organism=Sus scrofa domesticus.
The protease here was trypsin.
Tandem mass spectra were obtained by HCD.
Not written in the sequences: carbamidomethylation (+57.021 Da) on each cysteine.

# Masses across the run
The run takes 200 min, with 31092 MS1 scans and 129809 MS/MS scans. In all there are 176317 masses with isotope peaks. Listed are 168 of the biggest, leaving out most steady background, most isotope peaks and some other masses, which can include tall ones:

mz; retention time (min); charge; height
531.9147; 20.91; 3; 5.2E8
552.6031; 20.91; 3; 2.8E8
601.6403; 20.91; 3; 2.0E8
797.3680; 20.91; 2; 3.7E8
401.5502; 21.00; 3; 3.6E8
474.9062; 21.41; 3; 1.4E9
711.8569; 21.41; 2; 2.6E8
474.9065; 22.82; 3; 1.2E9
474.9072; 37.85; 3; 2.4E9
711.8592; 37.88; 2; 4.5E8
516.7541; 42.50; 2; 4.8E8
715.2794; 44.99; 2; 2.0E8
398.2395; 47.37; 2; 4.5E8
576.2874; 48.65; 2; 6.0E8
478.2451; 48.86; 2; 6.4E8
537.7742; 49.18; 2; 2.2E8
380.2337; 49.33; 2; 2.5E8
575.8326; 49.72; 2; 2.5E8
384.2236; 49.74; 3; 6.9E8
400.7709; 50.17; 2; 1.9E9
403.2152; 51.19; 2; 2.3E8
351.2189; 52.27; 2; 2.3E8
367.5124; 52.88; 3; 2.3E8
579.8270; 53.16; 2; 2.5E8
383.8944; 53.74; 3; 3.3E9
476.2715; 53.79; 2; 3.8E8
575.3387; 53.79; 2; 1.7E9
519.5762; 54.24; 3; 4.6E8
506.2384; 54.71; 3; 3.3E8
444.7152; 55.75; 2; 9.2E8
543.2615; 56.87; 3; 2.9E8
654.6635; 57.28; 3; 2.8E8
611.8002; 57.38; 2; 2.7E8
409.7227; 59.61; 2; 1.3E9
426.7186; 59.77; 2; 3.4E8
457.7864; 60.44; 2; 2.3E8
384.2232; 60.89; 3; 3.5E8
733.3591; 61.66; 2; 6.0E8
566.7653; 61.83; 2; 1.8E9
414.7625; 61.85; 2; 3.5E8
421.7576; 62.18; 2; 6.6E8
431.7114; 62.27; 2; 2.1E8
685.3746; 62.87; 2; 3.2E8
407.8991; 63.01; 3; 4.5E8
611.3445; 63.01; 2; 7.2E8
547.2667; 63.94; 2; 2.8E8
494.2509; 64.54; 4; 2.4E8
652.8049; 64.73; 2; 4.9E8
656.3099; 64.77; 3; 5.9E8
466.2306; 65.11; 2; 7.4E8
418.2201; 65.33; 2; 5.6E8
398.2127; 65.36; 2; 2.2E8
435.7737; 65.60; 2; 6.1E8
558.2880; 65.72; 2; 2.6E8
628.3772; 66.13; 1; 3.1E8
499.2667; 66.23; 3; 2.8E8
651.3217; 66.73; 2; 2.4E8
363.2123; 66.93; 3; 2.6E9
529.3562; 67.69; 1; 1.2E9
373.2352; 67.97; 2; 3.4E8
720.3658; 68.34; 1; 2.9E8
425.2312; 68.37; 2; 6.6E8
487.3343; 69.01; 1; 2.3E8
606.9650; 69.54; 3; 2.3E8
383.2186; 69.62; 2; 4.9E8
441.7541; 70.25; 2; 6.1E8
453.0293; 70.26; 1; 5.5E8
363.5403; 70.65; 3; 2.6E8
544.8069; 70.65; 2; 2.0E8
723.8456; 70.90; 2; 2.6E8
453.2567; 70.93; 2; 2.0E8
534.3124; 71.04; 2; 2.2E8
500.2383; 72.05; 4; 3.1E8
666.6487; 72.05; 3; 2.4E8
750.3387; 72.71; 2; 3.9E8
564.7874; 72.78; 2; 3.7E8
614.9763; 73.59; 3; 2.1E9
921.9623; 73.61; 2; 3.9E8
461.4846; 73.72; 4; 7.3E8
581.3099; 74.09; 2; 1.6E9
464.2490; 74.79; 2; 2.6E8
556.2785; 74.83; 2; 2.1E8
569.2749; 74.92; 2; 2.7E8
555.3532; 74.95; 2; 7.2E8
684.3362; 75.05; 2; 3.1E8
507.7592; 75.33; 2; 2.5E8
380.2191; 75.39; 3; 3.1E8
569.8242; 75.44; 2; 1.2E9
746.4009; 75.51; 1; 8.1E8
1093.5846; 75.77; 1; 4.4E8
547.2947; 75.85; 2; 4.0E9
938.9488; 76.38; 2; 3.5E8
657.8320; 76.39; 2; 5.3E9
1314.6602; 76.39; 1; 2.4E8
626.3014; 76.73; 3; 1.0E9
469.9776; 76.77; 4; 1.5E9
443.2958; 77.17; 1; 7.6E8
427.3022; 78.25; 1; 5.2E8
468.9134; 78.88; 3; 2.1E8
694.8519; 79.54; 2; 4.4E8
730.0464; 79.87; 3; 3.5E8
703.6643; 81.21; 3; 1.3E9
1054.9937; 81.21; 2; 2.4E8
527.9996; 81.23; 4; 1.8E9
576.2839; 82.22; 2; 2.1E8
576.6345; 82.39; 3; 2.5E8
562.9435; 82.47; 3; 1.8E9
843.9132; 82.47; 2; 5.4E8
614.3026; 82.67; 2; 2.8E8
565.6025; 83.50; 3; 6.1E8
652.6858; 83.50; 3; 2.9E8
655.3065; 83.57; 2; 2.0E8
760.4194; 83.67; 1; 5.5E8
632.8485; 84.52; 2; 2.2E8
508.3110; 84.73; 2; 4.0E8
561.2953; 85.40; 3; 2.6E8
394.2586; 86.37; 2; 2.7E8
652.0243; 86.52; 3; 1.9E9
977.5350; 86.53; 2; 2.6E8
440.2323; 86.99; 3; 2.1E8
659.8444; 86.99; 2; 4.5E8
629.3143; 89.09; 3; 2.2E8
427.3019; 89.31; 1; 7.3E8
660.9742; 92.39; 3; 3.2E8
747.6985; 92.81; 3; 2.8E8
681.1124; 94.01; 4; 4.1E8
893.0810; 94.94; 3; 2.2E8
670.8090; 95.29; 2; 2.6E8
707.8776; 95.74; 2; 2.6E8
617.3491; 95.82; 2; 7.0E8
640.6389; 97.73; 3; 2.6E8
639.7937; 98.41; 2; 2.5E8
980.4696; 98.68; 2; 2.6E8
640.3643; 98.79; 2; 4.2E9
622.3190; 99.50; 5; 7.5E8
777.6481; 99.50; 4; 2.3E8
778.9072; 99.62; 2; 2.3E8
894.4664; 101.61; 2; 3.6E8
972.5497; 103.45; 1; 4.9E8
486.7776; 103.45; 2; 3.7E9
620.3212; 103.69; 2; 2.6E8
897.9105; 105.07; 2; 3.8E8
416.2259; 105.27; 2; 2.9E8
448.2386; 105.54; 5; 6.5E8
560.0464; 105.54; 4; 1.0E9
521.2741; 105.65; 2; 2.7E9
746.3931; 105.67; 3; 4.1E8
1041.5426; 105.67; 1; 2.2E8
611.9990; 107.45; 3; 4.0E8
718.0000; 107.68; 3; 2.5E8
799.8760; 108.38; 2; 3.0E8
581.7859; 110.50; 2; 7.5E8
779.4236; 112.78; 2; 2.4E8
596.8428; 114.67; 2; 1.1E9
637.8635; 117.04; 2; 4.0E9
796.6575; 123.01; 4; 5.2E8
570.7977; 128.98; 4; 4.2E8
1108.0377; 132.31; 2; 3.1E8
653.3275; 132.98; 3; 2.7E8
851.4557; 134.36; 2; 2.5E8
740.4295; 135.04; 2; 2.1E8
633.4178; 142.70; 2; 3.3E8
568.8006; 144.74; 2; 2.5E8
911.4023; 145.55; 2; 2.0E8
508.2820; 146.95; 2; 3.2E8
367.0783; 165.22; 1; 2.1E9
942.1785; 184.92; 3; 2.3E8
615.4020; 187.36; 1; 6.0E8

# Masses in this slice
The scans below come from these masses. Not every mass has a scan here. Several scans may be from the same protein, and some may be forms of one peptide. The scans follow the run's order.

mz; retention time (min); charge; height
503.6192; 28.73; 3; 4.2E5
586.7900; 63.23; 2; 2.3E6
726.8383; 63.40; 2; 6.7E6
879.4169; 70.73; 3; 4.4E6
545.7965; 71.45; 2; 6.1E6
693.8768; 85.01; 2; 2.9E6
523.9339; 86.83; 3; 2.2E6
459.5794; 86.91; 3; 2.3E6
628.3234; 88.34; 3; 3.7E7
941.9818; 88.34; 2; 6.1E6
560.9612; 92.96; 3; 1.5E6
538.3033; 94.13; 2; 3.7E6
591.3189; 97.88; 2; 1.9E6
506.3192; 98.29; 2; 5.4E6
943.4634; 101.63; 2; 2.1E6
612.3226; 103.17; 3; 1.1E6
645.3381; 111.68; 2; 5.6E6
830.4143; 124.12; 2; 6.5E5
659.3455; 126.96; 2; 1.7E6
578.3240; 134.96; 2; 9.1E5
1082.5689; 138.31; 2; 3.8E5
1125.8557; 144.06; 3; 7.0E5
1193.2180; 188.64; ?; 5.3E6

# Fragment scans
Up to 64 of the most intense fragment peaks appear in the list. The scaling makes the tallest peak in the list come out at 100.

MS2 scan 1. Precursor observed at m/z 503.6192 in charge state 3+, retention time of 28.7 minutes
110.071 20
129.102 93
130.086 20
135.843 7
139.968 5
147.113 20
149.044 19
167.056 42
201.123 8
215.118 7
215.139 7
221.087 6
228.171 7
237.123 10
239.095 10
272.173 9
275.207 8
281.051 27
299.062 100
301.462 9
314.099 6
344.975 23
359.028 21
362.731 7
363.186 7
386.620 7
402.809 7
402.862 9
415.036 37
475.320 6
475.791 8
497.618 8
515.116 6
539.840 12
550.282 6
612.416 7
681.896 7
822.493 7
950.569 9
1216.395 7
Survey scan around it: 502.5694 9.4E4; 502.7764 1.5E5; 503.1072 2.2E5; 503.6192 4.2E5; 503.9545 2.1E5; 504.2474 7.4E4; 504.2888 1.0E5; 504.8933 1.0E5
Suggested sequence: EDSVKPGAHLTVKK
Confidence: 0.90
Ions assigned: 110.071 Imm-H; 129.102 y1-18; 130.086 y1-17; 147.113 y1; 275.207 y2; 314.099 b3-18; 475.320 y4; 475.791 y9(2+); 497.618 precursor-18(3+); 539.840 y10(2+); 681.896 y13-17(2+); 950.569 y9

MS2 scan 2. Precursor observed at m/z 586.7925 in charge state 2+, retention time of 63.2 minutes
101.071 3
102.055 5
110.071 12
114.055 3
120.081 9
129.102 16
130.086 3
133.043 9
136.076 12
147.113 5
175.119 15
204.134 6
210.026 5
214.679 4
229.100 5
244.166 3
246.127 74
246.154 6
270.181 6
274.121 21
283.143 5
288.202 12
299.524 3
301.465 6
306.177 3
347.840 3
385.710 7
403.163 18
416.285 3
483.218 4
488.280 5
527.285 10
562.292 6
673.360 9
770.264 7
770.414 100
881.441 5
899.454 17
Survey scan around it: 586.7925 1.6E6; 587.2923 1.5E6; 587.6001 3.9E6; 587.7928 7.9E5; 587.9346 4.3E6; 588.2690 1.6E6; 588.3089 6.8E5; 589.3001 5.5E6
Suggested sequence: CLEPGGAAELR
Confidence: 0.99
Ions assigned: 102.055 Imm-E; 133.043 a1; 175.119 y1; 246.127 a2; 274.121 b2; 288.202 y2; 385.710 y8(2+); 403.163 b3; 483.218 int PGGAAE; 488.280 y4; 673.360 y7; 770.414 y8; 881.441 y9-18; 899.454 y9

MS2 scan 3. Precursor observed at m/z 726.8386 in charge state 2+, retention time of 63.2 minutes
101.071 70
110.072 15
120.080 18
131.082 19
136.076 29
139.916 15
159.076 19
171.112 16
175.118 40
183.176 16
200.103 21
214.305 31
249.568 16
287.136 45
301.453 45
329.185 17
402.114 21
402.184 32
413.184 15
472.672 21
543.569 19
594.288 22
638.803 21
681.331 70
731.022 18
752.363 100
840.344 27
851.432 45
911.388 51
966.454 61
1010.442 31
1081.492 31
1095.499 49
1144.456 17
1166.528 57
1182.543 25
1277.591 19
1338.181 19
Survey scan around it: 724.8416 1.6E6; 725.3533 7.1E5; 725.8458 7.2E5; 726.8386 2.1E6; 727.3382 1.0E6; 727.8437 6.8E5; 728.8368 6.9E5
Suggested sequence: SAQAEDVASASNFR
Confidence: 0.99
Ions assigned: 101.071 Imm-Q; 120.080 Imm-F; 131.082 a2; 159.076 b2; 171.112 int VA; 175.118 y1; 200.103 int AQ; 287.136 b3; 594.288 y5; 638.803 y12-18(2+); 681.331 y6; 752.363 y7; 851.432 y8; 966.454 y9; 1095.499 y10; 1166.528 y11; 1277.591 y12-17

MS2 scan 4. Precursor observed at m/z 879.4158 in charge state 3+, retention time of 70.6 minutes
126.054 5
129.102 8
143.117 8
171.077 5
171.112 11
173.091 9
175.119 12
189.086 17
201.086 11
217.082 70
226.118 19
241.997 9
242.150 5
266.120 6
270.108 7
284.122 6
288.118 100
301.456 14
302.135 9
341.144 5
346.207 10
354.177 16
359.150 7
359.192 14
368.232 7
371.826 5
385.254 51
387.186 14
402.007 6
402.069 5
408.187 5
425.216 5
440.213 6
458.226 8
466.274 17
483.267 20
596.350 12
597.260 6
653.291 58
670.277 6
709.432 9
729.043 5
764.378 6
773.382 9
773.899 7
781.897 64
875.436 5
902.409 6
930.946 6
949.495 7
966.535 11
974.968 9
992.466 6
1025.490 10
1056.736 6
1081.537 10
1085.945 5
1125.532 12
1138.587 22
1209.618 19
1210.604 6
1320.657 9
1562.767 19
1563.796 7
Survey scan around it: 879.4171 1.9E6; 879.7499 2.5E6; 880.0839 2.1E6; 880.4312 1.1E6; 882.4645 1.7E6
Suggested sequence: SEAVAETAEGEPQQAGDQELLHQAK
Confidence: 0.99
Ions assigned: 129.102 y1-18; 143.117 int AV-28; 171.112 int AV; 173.091 int TA; 189.086 a2; 201.086 int EA; 217.082 b2; 226.118 int PQ; 242.150 int AVA; 270.108 b3-18; 284.122 int GEP; 288.118 b3; 302.135 int AET; 346.207 y3; 354.177 int PQQ; 359.192 a4; 387.186 b4; 425.216 int PQQA; 440.213 b5-18; 458.226 b5; 483.267 y4; 596.350 y5; 597.260 int PQQAGD; 709.432 y6; 773.382 y14-17(2+); 781.897 y14(2+); 930.946 y17-17(2+); 966.535 y8; 974.968 y18(2+); 1025.490 y19(2+); 1125.532 y21(2+); 1138.587 y10; 1209.618 y11; 1320.657 y12-17

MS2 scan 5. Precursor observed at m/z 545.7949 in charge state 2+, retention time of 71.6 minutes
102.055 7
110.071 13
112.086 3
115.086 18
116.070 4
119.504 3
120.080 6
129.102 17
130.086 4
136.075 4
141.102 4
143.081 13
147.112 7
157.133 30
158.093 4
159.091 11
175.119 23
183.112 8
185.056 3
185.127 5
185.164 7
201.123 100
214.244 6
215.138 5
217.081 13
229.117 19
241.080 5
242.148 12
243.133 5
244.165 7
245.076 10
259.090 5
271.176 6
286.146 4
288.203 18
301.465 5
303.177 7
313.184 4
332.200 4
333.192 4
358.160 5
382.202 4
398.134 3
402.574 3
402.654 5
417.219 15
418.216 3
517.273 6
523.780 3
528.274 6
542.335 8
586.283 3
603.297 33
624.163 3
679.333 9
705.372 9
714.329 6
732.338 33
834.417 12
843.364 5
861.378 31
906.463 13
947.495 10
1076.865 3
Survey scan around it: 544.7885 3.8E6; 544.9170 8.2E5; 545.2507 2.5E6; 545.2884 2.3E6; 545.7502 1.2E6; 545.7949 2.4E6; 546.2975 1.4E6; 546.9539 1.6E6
Suggested sequence: AIGAVSTSAWK
Confidence: 0.90
Ions assigned: 129.102 y1-18; 130.086 y1-17; 147.112 y1; 157.133 a2; 159.091 Imm-W; 185.127 b2; 242.148 b3; 313.184 b4; 333.192 y2; 679.333 y6; 906.463 y9

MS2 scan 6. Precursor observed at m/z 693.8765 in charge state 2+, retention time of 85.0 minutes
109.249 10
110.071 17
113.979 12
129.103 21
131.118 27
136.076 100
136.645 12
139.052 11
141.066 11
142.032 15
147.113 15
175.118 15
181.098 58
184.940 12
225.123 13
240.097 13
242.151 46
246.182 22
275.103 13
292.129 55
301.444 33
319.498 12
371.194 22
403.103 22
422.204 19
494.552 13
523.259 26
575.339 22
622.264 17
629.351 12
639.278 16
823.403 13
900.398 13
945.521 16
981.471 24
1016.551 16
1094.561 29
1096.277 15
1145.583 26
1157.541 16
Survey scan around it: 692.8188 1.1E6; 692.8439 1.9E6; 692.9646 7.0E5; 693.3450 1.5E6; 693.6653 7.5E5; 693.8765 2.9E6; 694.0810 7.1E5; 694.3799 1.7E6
Suggested sequence: LQEAQLELTDVK
Confidence: 0.99
Ions assigned: 129.103 y1-18; 147.113 y1; 225.123 b2-17; 242.151 b2; 246.182 y2; 371.194 b3; 575.339 y5; 945.521 y8; 1016.551 y9; 1145.583 y10

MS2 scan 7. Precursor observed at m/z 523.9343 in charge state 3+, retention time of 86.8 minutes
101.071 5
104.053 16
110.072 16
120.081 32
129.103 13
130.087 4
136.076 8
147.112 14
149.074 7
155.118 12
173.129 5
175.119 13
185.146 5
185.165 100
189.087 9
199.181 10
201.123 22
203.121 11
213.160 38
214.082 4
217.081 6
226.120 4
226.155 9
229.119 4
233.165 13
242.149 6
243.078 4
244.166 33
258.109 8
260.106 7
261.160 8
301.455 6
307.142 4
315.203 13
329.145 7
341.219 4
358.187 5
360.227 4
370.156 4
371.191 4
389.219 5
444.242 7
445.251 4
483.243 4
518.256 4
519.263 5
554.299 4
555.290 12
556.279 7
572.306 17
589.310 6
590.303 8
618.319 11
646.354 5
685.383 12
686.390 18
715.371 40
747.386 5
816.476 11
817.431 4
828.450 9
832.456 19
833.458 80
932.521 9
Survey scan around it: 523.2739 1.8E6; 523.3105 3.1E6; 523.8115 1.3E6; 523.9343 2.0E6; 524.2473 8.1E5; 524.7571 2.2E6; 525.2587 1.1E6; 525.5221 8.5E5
Suggested sequence: MQIMTHLPGAISDR
Confidence: 0.90
Ions assigned: 101.071 Imm-Q; 104.053 Imm-M; 110.072 Imm-H; 175.119 y1; 243.078 b2-17; 260.106 b2; 358.187 y7(2+); 518.256 precursor-17(3+); 590.303 y11-18(2+); 618.319 y6; 715.371 y7; 828.450 y8

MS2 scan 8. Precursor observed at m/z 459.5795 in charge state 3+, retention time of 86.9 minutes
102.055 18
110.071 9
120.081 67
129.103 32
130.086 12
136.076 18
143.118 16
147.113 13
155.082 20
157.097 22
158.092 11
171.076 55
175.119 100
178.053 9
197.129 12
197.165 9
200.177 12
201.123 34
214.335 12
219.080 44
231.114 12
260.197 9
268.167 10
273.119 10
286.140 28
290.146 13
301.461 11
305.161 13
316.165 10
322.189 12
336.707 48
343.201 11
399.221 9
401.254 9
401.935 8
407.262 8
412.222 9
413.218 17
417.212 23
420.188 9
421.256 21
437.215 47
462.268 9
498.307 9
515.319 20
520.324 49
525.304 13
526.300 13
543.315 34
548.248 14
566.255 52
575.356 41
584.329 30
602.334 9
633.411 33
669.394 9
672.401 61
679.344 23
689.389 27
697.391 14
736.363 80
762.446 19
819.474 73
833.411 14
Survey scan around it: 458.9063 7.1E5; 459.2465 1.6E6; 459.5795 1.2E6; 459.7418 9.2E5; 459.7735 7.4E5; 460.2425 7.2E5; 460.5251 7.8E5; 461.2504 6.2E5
Suggested sequence: KVDSIPGLEFDR via the M+1 peak
Confidence: 0.99
Ions assigned: 102.055 Imm-E; 120.081 Imm-F; 158.092 y1-17; 175.119 y1; 200.177 a2; 268.167 int IPG; 273.119 y2-17; 290.146 y2; 343.201 b3; 412.222 b4-18; 417.212 y7(2+); 420.188 y3-17; 437.215 y3; 515.319 a5; 525.304 b5-18; 543.315 b5; 548.248 y4-18; 566.255 y4; 669.394 a7; 679.344 y5; 697.391 b7; 736.363 y6; 833.411 y7

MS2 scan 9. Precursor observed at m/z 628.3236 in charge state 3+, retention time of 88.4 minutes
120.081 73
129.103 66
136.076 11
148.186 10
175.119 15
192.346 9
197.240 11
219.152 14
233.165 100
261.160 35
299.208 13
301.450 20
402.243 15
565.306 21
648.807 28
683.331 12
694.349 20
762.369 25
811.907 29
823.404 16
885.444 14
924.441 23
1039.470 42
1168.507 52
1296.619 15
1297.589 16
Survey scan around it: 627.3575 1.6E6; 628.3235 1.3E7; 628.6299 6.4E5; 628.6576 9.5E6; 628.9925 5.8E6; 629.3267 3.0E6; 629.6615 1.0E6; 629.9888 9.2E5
Suggested sequence: IFVGGIKEDTEEYNLR
Confidence: 0.99
Ions assigned: 120.081 Imm-F; 136.076 Imm-Y; 175.119 y1; 233.165 a2; 261.160 b2; 299.208 int GIK; 402.243 y3; 565.306 y4; 648.807 y10(2+); 694.349 y5; 762.369 y13(2+); 811.907 y14(2+); 823.404 y6; 885.444 y15(2+); 924.441 y7; 1039.470 y8; 1168.507 y9; 1296.619 y10

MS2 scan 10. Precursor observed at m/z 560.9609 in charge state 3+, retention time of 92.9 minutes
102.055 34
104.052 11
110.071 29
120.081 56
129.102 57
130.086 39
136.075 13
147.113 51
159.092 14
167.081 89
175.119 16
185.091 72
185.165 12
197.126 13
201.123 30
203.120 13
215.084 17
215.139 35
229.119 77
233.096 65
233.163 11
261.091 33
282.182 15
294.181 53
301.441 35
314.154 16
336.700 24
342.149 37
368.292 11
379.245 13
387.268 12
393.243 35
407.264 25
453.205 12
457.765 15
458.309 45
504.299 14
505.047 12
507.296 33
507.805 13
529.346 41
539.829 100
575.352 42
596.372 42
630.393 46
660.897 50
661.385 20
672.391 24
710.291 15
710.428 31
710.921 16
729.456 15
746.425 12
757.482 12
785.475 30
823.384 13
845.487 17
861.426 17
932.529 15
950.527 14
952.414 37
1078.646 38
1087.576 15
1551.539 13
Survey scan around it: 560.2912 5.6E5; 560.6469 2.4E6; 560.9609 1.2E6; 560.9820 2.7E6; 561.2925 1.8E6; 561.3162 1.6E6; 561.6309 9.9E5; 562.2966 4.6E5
Suggested sequence: LDSHPCLEVTAAVLR
Confidence: 0.99
Ions assigned: 102.055 Imm-E; 110.071 Imm-H; 175.119 y1; 201.123 a2; 229.119 b2; 387.268 y3; 453.205 b4; 458.309 y4; 529.346 y5; 630.393 y6; 710.291 b6; 729.456 y7; 823.384 b7; 952.414 b8

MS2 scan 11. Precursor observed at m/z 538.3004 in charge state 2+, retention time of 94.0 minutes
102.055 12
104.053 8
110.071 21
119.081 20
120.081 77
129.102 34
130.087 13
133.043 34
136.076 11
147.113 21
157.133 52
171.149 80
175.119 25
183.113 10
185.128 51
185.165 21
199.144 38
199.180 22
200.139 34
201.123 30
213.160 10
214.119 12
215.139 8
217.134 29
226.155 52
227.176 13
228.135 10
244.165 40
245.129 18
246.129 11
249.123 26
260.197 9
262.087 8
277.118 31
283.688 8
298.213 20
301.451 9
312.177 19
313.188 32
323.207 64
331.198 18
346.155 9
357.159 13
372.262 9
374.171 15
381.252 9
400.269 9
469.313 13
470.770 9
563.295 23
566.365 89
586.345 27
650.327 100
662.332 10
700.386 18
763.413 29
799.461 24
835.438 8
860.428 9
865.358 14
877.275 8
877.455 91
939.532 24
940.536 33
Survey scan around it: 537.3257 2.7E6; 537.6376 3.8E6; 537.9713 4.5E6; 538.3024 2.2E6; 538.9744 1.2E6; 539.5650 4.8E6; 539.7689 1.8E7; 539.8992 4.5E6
Suggested sequence: VVNISSIMGR
Confidence: 0.99
Ions assigned: 104.053 Imm-M; 171.149 a2; 175.119 y1; 199.144 b2; 313.188 b3; 346.155 y3-17; 563.295 y5; 650.327 y6; 763.413 y7; 860.428 y8-17; 877.455 y8

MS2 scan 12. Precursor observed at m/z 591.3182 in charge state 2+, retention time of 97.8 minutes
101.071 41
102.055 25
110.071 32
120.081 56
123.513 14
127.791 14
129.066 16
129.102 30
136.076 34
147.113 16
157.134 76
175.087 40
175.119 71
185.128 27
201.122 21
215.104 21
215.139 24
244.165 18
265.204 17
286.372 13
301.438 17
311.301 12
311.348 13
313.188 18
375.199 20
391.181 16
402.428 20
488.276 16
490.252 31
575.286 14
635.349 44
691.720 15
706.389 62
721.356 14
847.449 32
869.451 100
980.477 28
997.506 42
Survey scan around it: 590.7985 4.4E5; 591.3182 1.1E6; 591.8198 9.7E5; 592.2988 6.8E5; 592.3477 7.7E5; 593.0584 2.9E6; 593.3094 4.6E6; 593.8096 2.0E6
Suggested sequence: ALQYAFLAER
Confidence: 0.99
Ions assigned: 101.071 Imm-Q; 102.055 Imm-E; 120.081 Imm-F; 136.076 Imm-Y; 157.134 a2; 175.119 y1; 185.128 b2; 313.188 b3; 375.199 y3; 488.276 y4; 490.252 y8-18(2+); 635.349 y5; 706.389 y6; 869.451 y7; 980.477 y8-17; 997.506 y8

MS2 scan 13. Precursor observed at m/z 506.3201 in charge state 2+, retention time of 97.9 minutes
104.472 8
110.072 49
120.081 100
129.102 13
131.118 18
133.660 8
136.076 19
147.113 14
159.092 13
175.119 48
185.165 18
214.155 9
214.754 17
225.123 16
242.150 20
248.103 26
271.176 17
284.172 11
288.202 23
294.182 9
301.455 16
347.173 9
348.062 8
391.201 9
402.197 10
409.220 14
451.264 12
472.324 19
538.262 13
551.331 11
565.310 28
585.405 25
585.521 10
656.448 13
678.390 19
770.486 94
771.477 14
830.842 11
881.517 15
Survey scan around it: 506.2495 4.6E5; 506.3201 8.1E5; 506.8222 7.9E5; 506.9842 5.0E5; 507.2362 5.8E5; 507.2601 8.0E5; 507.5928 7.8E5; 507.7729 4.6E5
Suggested sequence: LQNALALLR
Confidence: 0.99
Ions assigned: 175.119 y1; 214.155 a2; 225.123 b2-17; 242.150 b2; 271.176 y2-17; 288.202 y2; 409.220 b4-18; 472.324 y4; 585.405 y5; 656.448 y6; 770.486 y7; 881.517 y8-17

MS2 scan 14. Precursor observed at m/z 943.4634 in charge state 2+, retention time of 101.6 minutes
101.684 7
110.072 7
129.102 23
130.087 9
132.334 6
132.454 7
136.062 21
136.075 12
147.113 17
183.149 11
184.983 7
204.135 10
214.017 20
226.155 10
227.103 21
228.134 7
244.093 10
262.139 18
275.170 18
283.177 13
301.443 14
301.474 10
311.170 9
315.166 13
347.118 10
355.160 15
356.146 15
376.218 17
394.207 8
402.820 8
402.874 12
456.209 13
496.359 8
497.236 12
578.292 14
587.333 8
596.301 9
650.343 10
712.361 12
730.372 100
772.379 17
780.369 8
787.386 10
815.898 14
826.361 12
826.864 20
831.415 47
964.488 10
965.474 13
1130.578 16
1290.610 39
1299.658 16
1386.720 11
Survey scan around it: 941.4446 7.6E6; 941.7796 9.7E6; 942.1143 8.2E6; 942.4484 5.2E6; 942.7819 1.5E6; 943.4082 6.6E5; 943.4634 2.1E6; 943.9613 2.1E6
Suggested sequence: VGEGPGVCWLTPEQTAGK
Confidence: 0.99
Ions assigned: 129.102 a2; 130.087 y1-17; 147.113 y1; 204.135 y2; 227.103 int PE; 244.093 int GEG; 275.170 y3; 311.170 int GPGV; 347.118 int CW; 355.160 int PEQ; 376.218 y4; 456.209 int TPEQ; 497.236 b6; 578.292 b7-18; 596.301 b7; 712.361 y7-18; 730.372 y7; 772.379 y14(2+); 831.415 y8; 1130.578 y10; 1290.610 y11

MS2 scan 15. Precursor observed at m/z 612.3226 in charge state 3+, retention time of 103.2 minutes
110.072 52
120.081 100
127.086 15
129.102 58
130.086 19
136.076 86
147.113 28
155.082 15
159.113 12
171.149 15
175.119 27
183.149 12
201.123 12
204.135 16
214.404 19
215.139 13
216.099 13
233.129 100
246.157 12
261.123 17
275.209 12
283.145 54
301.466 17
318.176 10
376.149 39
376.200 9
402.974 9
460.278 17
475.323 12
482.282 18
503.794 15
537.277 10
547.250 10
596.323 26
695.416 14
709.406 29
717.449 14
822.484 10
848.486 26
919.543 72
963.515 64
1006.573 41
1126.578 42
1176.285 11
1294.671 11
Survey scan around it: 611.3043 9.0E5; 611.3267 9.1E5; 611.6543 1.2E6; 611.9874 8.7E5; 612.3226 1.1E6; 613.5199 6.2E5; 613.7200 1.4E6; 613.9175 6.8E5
Suggested sequence: FYGPTNFSPIINHVAR via the M+2 peak
Confidence: 0.99
Ions assigned: 110.072 Imm-H; 120.081 Imm-F; 127.086 int GP-28; 136.076 Imm-Y; 155.082 int GP; 175.119 y1; 216.099 int TN; 233.129 y4-17(2+); 246.157 y2; 283.145 a2; 460.278 y8(2+); 482.282 y4; 503.794 y9(2+); 547.250 int PTNFS; 596.323 y5; 709.406 y6; 822.484 y7; 919.543 y8; 1006.573 y9

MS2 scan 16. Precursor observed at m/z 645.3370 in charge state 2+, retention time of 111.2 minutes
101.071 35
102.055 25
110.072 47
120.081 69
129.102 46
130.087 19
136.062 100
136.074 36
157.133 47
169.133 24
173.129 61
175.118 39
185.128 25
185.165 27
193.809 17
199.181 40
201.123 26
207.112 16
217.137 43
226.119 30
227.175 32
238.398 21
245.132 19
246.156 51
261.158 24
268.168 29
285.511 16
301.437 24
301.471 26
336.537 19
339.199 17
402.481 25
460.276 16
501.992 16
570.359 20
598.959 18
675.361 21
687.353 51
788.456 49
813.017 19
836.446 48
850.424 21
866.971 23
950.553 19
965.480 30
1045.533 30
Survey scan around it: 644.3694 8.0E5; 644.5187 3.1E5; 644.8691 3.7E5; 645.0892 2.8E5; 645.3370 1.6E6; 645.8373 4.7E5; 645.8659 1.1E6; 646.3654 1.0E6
Suggested sequence: LMEQLANLAMR
Confidence: 0.30
Runners-up: LMEQLANIAMR (0.30); other (0.40)
I/L variants: identical fragment masses.
Ions assigned (best match): 101.071 Imm-Q; 102.055 Imm-E; 175.118 y1; 217.137 a2; 245.132 b2; 675.361 y6; 788.456 y7; 1045.533 y9

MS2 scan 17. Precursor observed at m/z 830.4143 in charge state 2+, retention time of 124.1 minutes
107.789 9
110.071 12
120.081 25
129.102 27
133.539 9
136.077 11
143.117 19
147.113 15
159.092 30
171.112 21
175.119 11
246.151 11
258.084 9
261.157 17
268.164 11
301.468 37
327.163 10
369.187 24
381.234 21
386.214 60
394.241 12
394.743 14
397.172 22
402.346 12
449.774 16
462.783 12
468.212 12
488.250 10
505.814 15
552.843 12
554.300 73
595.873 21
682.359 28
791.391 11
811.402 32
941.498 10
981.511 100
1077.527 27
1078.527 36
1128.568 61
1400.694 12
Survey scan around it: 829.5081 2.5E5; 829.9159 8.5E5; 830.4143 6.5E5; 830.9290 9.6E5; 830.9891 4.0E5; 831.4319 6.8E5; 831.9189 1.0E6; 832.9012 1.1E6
Suggested sequence: GLSSWFGLEQPAPGGR via the M+1 peak
Confidence: 0.99
Ions assigned: 120.081 Imm-F; 143.117 a2; 159.092 Imm-W; 171.112 b2; 175.119 y1; 327.163 b4-18; 369.187 y4-17; 386.214 y4; 554.300 y6; 682.359 y7; 811.402 y8; 981.511 y10; 1128.568 y11

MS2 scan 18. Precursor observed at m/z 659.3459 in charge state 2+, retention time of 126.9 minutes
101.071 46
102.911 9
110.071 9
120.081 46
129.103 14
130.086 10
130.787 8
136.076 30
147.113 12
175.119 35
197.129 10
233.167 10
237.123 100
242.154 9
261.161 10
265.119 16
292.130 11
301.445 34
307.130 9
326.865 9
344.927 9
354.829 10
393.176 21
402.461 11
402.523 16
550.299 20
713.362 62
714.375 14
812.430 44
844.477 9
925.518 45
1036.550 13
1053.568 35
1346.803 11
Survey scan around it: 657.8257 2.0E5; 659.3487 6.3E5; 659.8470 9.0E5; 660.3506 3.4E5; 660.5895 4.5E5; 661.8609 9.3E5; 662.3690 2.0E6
Suggested sequence: TYQLVYFLDR
Confidence: 0.99
Ions assigned: 101.071 Imm-Q; 120.081 Imm-F; 136.076 Imm-Y; 175.119 y1; 233.167 int FL-28; 237.123 a2; 261.161 int FL; 265.119 b2; 292.130 int YQ; 393.176 b3; 550.299 y4; 713.362 y5; 812.430 y6; 925.518 y7; 1036.550 y8-17; 1053.568 y8

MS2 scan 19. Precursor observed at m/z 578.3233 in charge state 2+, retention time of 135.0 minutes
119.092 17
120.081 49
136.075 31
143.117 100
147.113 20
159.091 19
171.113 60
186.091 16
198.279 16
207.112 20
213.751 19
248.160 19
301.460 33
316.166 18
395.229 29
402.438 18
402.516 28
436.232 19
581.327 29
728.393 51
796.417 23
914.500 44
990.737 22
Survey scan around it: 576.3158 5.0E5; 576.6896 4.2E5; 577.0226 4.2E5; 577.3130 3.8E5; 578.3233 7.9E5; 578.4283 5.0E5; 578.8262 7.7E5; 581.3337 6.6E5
Suggested sequence: GLASVFSVFTK
Confidence: 0.99
Ions assigned: 120.081 Imm-F; 143.117 a2; 147.113 y1; 171.113 b2; 248.160 y2; 395.229 y3; 581.327 y5; 728.393 y6; 914.500 y8

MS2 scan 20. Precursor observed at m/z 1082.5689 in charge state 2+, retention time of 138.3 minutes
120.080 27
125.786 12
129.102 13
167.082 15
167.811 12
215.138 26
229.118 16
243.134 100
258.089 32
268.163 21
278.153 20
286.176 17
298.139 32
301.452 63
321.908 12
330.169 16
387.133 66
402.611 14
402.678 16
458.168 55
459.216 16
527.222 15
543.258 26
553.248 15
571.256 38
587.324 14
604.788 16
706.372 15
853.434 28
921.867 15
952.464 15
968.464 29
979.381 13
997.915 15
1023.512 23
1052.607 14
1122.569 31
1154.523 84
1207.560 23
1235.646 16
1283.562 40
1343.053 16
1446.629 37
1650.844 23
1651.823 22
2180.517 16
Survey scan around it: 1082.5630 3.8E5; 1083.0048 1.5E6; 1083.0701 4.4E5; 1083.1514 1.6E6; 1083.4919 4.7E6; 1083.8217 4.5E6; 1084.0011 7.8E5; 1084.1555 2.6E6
Suggested sequence: VSVVEPGNFIVATSLYSPER
Confidence: 0.90
Ions assigned: 120.080 Imm-F; 268.163 b3-18; 286.176 b3; 952.464 y8; 1023.512 y9; 1122.569 y10; 1235.646 y11; 1650.844 y15
Likely also present: IEIESFYEGEDFSETLTR (2+), giving 243.134 b2; 706.372 y6; 853.434 y7; 968.464 y8; 1154.523 y10; 1283.562 y11; 1446.629 y12

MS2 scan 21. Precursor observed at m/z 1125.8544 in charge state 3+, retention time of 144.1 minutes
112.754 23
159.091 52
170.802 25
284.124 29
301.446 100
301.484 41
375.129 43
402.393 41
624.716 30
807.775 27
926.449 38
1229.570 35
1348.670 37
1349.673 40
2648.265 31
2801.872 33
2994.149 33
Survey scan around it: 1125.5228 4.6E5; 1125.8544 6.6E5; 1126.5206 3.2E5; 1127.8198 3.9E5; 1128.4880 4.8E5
Suggested sequence: MENFCNSGSTDTSPVINAVTHALTSTTPYTR via the M+3 peak
Confidence: 0.50
Runners-up: MENFCNSGSTDTSPVIN[Deamidated]AVTHALTSTTPYTR via the M+2 peak (0.05); MENFCN[Deamidated]SGSTDTSPVINAVTHALTSTTPYTR via the M+2 peak (0.05); other (0.40)
A deamidated peptide is hard to tell from a heavier isotope of the unmodified one.
Ions assigned (best match): 375.129 b3; 926.449 y8; 1348.670 y12; 1349.673 y12+i

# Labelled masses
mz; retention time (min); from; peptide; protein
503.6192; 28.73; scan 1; EDSVKPGAHLTVKK; HNRNPA3
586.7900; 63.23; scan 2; CLEPGGAAELR; RNPEP
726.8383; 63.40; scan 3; SAQAEDVASASNFR; RNPEP
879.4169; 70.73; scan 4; SEAVAETAEGEPQQAGDQELLHQAK; SYAP1
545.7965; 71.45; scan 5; AIGAVSTSAWK; RNPEP
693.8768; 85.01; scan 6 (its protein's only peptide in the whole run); LQEAQLELTDVK; PPP1R12B (rests on one peptide)
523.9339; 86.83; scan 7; MQIMTHLPGAISDR; BDH1
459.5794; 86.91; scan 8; KVDSIPGLEFDR via the M+1 peak; RNPEP
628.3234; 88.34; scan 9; IFVGGIKEDTEEYNLR; HNRNPA3
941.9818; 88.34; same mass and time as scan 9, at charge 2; IFVGGIKEDTEEYNLR; HNRNPA3
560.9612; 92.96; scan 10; LDSHPCLEVTAAVLR; RNPEP
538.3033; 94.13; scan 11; VVNISSIMGR; BDH1
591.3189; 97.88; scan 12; ALQYAFLAER; EHHADH
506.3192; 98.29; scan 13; LQNALALLR; EHHADH
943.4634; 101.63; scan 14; VGEGPGVCWLTPEQTAGK; RNPEP
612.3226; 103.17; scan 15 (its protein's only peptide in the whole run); FYGPTNFSPIINHVAR via the M+2 peak; CPNE2 (rests on one peptide)
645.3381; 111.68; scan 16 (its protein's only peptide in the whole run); LMEQLANLAMR (only a guess); TBC1D9B, if the peptide is right (rests on one peptide)
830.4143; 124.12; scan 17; GLSSWFGLEQPAPGGR via the M+1 peak; SYAP1
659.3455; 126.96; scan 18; TYQLVYFLDR; RNPEP
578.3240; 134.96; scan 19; GLASVFSVFTK; Tumor necrosis factor alpha-induced protein 2 (A0A4X1TTY6)
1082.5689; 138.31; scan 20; VSVVEPGNFIVATSLYSPER; BDH1
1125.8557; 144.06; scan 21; MENFCNSGSTDTSPVINAVTHALTSTTPYTR via the M+3 peak (only a guess); BDH1, if the peptide is right
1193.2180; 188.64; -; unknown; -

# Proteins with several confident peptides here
- Scans 1 and 9: 2 peptides of Heterogeneous nuclear ribonucleoprotein A3 (HNRNPA3, A0A4X1UJV5). These scans cover residues 114-143 of its 379 residues.
- Scans 2, 3, 5, 8, 10, 14 and 18: 7 peptides of Aminopeptidase B (RNPEP, A0A4X1SEH6). These scans cover residues 15-28, 65-90, 142-159, 468-479 and 519-539 of its 648 residues.
- Scans 4 and 17: 2 peptides of Synapse-associated protein 1 (SYAP1, A0A287AX76). These scans cover residues 4-19 and 37-61 of its 358 residues.
- Scans 7, 11 and 20: 3 peptides of D-beta-hydroxybutyrate dehydrogenase, mitochondrial (BDH1, A0A8D1QNX0). These scans cover residues 214-223, 257-276 and 350-363 of its 367 residues. Scan 21 may belong here too.
- Scans 12 and 13: 2 peptides of Peroxisomal bifunctional enzyme (EHHADH, A0A4X1UJ95). These scans cover residues 7-15 and 267-276 of its 723 residues.